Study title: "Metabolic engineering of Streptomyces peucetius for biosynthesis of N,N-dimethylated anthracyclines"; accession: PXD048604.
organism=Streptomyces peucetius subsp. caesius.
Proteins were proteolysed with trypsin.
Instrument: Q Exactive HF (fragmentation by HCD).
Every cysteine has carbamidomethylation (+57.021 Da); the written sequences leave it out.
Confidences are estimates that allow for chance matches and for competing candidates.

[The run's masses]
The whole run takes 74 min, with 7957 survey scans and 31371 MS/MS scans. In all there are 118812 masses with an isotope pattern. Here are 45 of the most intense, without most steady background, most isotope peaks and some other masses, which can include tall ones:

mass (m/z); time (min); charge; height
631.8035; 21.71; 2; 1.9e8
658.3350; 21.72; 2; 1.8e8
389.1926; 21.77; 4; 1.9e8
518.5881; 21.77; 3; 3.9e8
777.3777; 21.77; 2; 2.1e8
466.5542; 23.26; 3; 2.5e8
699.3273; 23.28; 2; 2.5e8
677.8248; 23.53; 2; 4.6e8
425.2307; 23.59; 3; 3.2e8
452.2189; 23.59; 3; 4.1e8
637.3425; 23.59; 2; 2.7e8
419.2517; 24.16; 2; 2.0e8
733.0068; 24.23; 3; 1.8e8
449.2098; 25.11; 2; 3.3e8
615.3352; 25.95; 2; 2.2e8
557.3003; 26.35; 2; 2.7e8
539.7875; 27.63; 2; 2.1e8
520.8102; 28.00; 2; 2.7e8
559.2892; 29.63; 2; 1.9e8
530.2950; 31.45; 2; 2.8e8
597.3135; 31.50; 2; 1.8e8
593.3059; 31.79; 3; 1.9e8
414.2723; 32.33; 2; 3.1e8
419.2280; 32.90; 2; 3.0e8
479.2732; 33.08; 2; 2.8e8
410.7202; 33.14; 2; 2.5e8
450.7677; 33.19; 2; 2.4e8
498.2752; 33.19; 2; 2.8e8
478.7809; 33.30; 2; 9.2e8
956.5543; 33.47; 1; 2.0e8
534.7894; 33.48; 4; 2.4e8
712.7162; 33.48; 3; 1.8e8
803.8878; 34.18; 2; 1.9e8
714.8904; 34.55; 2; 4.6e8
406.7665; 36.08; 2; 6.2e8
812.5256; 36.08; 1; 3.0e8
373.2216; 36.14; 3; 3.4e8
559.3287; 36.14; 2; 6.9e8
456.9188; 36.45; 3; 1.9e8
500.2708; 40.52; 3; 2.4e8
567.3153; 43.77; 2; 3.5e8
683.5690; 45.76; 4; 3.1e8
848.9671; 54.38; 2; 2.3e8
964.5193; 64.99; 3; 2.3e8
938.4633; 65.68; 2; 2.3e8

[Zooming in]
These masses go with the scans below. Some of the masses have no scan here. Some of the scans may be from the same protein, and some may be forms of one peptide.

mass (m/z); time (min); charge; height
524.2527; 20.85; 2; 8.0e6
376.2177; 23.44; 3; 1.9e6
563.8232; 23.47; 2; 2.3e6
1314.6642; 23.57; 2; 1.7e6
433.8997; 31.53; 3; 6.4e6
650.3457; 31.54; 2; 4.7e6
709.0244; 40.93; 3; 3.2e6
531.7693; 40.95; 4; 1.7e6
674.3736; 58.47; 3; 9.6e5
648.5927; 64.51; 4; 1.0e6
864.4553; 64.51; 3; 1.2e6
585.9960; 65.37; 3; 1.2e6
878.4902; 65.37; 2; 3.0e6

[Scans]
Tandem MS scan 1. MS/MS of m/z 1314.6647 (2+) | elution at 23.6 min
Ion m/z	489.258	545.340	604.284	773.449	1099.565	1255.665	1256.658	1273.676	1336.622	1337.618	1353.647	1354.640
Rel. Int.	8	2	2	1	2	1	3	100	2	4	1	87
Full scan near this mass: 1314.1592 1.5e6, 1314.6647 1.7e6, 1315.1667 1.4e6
Peptide call: unidentified

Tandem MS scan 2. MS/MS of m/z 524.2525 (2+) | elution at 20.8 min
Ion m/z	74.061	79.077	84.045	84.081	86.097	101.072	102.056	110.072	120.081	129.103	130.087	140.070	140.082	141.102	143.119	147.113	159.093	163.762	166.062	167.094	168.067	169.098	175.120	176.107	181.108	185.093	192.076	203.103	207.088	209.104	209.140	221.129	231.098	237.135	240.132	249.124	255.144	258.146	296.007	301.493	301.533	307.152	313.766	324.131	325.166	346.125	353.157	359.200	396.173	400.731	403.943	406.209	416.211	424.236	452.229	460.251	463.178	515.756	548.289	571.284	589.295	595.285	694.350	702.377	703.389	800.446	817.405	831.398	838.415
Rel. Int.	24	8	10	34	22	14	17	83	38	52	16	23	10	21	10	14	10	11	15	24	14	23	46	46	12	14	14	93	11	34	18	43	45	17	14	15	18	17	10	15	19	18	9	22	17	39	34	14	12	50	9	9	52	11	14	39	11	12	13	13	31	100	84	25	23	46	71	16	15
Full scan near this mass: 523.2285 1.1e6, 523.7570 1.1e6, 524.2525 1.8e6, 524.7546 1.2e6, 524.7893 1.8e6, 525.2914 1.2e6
Peptide call: GGTHVSGFER as its M+1 isotope
Posterior probability: 30%
Fragment annotation: y5 at 595.29, y6 at 694.35, imm H at 110.07, y7 2+ at 416.21, y1 at 175.12, imm F at 120.08, b4 at 353.16, imm T at 74.06, imm E at 102.06, a4 at 325.17, y7 at 831.40, b5 at 452.23, imm E-H2O at 84.05

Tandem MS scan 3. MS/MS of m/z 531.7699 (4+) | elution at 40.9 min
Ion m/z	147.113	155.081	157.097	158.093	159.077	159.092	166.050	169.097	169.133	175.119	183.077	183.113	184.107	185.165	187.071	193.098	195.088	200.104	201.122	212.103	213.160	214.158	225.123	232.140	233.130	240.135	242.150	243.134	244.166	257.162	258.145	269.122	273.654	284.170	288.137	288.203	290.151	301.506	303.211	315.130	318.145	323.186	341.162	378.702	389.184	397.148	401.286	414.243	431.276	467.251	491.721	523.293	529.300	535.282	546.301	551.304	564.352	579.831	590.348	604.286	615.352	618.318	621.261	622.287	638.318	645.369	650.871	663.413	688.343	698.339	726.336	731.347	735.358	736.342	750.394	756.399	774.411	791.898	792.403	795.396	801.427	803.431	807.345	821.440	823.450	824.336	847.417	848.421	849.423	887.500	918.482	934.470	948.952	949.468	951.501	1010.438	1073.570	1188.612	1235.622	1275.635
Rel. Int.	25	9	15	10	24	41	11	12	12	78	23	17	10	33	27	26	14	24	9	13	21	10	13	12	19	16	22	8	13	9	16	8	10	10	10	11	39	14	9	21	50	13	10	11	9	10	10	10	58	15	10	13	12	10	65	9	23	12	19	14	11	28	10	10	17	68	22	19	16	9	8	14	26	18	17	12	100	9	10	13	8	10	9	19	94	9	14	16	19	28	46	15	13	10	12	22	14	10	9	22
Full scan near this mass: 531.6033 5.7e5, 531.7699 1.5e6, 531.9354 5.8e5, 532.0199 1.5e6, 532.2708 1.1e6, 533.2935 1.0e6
Peptide call: AGVGEQLGHSDWLEVDQKR
Posterior probability: 99%
Fragment annotation: y6 at 774.41, y1 at 175.12, y5 at 645.37, y4 at 546.30, y3 at 431.28, imm W at 159.09, y7 at 887.50, y12 2+ at 735.36, y10 at 1275.64, GEQ internal at 315.13, b9 at 849.42, y10 2+ at 638.32, y14-NH3 2+ at 847.42, y8 at 1073.57, b14-H2O 2+ at 731.35, y5 2+ at 323.19, y16 2+ at 948.95, y6-H2O at 756.40, y6-H2O 2+ at 378.70, GHSD internal at 397.15, y9 at 1188.61, y1-NH3 at 158.09, y13 2+ isotope at 792.40, y4 2+ at 273.65, y3-NH3 at 414.24, y11-NH3 2+ at 698.34, y13 2+ at 791.90, y2 at 303.21

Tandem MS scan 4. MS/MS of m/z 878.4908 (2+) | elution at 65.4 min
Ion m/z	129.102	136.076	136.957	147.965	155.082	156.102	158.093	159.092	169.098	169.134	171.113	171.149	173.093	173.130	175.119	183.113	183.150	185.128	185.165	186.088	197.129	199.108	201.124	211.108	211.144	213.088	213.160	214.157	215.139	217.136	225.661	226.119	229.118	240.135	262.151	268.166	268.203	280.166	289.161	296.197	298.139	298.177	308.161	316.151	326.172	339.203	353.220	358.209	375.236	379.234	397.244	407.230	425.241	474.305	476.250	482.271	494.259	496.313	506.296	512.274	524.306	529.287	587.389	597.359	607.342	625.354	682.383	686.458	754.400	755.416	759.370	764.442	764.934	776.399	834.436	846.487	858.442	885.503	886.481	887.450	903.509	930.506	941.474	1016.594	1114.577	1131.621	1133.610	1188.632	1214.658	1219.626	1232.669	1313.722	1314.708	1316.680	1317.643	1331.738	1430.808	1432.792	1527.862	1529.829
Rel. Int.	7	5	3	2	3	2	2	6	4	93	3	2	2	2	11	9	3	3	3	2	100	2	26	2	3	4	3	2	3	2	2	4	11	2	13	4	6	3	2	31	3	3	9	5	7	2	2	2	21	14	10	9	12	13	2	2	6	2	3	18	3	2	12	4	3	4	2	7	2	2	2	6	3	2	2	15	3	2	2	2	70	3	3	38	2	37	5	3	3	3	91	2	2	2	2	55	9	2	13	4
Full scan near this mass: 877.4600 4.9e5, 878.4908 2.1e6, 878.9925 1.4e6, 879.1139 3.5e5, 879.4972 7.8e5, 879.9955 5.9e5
Peptide call: EVPVVTDLGCVLVLSR
Posterior probability: 99%
Fragment annotation: VP internal at 197.13, VP-CO internal at 169.13, y11 at 1232.67, y8 at 903.51, y12 at 1331.74, y9 at 1016.59, y10 at 1131.62, VPV internal at 296.20, a2 at 201.12, y3 at 375.24, PVVTD internal at 512.27, y7 at 846.49, y2 at 262.15, y14 at 1527.86, y4 at 474.31, b4 at 425.24, y5 at 587.39, y1 at 175.12, b2 at 229.12, a4 at 397.24, y13 at 1430.81, b3-H2O at 308.16, b4-H2O at 407.23, b3 at 326.17, y6 at 686.46, VTD internal at 316.15, b6 at 625.35, a6 at 597.36, b5 at 524.31, VTD-H2O internal at 298.14, b5-H2O at 506.30, VL-CO internal at 185.17, b6-H2O at 607.34, y11-H2O at 1214.66, LG internal at 171.11, a3 at 298.18, VL internal at 213.16, y1-NH3 at 158.09, y3-NH3 at 358.21, y8-H2O at 885.50, b2-H2O at 211.11, y12-NH3 at 1314.71, y8-NH3 at 886.48, y12-H2O at 1313.72, a5 at 496.31

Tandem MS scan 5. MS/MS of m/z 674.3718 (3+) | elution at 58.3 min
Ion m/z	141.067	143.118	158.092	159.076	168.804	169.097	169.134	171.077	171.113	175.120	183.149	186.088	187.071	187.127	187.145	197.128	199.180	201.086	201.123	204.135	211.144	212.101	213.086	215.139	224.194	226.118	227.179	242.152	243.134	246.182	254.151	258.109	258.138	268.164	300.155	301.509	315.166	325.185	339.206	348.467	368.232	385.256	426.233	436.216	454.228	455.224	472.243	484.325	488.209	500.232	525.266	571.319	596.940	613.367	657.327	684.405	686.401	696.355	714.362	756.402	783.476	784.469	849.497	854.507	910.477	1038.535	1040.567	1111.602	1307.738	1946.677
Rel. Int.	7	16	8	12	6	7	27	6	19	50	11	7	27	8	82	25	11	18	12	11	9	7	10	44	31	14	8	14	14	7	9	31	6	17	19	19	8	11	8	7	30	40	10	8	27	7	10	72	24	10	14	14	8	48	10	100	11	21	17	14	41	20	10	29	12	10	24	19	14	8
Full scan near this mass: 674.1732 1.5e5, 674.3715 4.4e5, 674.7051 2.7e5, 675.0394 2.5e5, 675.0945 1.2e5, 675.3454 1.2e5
Peptide call: TIAGELEPVAGEAVAEVPLR
Posterior probability: 99%
Fragment annotation: y6 at 684.41, a2 at 187.15, y4 at 484.33, y1 at 175.12, y5 at 613.37, b2 at 215.14, y7 at 783.48, y3 at 385.26, AGE internal at 258.11, y3-NH3 at 368.23, y8 at 854.51, GE internal at 187.07, b5-H2O at 454.23, b2-H2O at 197.13, y10 at 1040.57, b7-H2O at 696.36, VA internal at 171.11, GEL internal at 300.16, y11 at 1111.60, EA internal at 201.09, b7 at 714.36, b3-H2O at 268.16, VA-CO internal at 143.12, y13 at 1307.74, IAG internal at 242.15, EL internal at 243.13, PVAGEA internal at 525.27, GE-CO internal at 159.08, b9 at 910.48, PL-CO internal at 183.15, b4-H2O at 325.19, b5 at 472.24, b11 at 1038.54, PL internal at 211.14, y1-NH3 at 158.09

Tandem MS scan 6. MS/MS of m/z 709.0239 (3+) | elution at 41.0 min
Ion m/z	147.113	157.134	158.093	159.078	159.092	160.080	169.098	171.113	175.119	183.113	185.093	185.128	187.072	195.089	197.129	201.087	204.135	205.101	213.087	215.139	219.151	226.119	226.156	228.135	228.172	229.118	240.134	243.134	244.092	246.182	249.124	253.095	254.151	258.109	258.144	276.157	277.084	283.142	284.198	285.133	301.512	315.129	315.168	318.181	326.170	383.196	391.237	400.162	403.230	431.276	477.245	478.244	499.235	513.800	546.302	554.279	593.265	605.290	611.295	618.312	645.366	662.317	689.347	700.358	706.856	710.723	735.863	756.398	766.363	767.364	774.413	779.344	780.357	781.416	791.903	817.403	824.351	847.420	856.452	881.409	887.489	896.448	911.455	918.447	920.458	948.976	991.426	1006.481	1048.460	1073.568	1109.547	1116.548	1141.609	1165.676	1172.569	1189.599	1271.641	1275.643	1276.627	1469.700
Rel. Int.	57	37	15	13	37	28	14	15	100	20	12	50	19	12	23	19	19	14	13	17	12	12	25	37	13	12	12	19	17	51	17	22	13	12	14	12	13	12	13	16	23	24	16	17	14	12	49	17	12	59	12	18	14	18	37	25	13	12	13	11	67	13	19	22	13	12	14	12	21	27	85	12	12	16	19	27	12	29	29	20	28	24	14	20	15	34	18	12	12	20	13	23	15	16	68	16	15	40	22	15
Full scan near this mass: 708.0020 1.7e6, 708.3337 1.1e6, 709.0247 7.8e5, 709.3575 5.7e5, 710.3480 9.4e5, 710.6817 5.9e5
Peptide call: AGVGEQLGHSDWLEVDQKR as its M+1 isotope
Posterior probability: 99%
Fragment annotation: y1 at 175.12, y6 at 774.41, y5 at 645.37, y3 at 431.28, y10 at 1275.64, b3 at 228.14, imm W at 159.09, y4 at 546.30, y16 2+ at 948.98, y14-NH3 2+ at 847.42, y7 at 887.49, GEQ internal at 315.13, y8 at 1073.57, b10-H2O at 918.45, y13 2+ at 791.90, y12 at 1469.70, y1-NH3 at 158.09, y15 2+ at 920.46, y15-H2O 2+ at 911.46, y11 2+ at 706.86, y6-H2O at 756.40

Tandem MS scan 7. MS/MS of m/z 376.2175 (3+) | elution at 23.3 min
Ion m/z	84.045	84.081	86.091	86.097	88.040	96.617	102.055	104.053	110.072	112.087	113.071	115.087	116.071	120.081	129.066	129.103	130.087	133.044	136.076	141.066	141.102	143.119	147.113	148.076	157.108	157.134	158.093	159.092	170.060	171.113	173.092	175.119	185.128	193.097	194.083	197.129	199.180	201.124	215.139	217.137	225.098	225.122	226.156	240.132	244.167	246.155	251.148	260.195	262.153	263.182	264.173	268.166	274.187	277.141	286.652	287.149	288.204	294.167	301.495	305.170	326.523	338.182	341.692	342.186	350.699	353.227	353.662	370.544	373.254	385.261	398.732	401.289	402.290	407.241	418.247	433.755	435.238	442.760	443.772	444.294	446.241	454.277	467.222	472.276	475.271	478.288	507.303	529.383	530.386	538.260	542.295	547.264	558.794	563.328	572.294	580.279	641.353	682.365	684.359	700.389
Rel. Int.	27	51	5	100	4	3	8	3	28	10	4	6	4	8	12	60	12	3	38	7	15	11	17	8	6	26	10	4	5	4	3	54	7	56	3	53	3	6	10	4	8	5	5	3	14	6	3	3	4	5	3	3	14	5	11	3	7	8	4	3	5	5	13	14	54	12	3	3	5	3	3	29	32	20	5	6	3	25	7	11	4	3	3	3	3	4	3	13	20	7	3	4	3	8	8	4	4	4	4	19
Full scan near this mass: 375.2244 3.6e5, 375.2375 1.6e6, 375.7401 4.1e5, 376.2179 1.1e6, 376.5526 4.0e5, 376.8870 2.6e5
Peptide call: ELALHRYPK
Posterior probability: 99%
Fragment annotation: imm L/I at 86.10, y1-H2O at 129.10, y5 2+ at 350.70, imm K-NH3 at 84.08, imm Y at 136.08, imm H at 110.07, imm E-H2O at 84.05, y7 2+ at 442.76, y6 2+ at 407.24, y5 at 700.39, y1 at 147.11, y2 at 244.17, y5-NH3 2+ at 342.19, y1-NH3 at 130.09, a2 at 215.14, imm R-NH3 at 112.09, y4 at 563.33, a1 at 102.06, y2-H2O at 226.16, b2-H2O at 225.12, ALHR internal at 478.29, y6-NH3 2+ at 398.73, parent-NH3 3+ at 370.54

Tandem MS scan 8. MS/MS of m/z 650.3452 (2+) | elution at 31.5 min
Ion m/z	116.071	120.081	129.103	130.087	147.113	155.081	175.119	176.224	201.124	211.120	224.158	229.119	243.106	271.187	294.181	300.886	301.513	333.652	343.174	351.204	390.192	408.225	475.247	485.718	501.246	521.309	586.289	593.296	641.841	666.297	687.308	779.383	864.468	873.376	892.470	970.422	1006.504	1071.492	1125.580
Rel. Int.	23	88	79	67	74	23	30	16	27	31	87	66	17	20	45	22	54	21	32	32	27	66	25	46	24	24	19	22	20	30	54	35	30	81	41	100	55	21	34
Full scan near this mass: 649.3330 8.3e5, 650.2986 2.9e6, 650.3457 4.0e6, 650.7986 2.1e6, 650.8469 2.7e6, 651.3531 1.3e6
Peptide call: ARDHGELLGGFK
Posterior probability: 99%
Fragment annotation: imm F at 120.08, y1-H2O at 129.10, y1 at 147.11, y1-NH3 at 130.09, y4 at 408.23, b10 at 1006.50, y2 at 294.18, b8 at 892.47, b7 at 779.38, b3 at 343.17, y3 at 351.20, b2-NH3 at 211.12, b6 at 666.30, a8 at 864.47, b7 2+ at 390.19, b9 2+ at 475.25, y5 at 521.31, b6 2+ at 333.65

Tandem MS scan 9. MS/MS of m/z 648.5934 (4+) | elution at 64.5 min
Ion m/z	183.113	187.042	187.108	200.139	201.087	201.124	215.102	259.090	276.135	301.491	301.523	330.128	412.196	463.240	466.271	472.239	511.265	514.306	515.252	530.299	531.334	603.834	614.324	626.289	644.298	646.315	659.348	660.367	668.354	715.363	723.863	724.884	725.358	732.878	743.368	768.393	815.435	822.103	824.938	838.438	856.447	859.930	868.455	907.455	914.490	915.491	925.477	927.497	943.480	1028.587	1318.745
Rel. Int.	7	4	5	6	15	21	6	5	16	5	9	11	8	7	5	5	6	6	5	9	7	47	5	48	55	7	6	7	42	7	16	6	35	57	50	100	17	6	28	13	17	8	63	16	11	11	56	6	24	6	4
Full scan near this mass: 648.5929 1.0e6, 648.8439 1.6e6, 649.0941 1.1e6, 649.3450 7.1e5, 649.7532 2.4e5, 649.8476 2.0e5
Peptide call: ESGRVDVLSLAEEFQVTAETVRR
Posterior probability: 99%
Fragment annotation: y13 2+ at 768.39, y15 2+ at 868.46, y12 2+ at 732.88, b9-H2O at 925.48, b6 at 644.30, b7 at 743.37, b6-H2O at 626.29, y10 2+ at 603.83, y11 2+ at 668.35, b7-H2O at 725.36, y14 2+ at 824.94, b9 at 943.48, LS internal at 201.12, b8 at 856.45, y7-NH3 at 815.44, FQ internal at 276.14, y12-H2O 2+ at 723.86, AE internal at 201.09, b8-H2O at 838.44, a9 at 915.49, y8-NH3 at 914.49, AEE internal at 330.13, y9 2+ at 530.30, b4-H2O at 412.20, y15-NH3 2+ at 859.93, y4 at 531.33, y5 at 660.37, b9-H2O 2+ at 463.24, LS-H2O internal at 183.11, b5-H2O at 511.27, y11-H2O 2+ at 659.35, VD internal at 215.10, y4-NH3 at 514.31, y8 2+ at 466.27, VD-CO internal at 187.11, b9 2+ at 472.24, EE internal at 259.09

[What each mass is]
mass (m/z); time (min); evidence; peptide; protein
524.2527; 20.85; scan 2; GGTHVSGFER as its M+1 isotope (only a guess); -
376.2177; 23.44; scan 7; ELALHRYPK; -
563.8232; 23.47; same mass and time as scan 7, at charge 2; ELALHRYPK; -
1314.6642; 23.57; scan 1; unlabelled; -
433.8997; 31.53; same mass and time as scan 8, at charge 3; ARDHGELLGGFK; -
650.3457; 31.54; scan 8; ARDHGELLGGFK; -
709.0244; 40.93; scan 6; AGVGEQLGHSDWLEVDQKR as its M+1 isotope; -
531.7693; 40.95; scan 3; AGVGEQLGHSDWLEVDQKR; -
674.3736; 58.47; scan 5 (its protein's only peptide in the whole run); TIAGELEPVAGEAVAEVPLR; ATP-binding cassette domain-containing protein (A0ABY6IFB1) (rests on one peptide)
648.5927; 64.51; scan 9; ESGRVDVLSLAEEFQVTAETVRR; -
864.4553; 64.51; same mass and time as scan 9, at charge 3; ESGRVDVLSLAEEFQVTAETVRR; -
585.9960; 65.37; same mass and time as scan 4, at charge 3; EVPVVTDLGCVLVLSR; -
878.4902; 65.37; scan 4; EVPVVTDLGCVLVLSR; -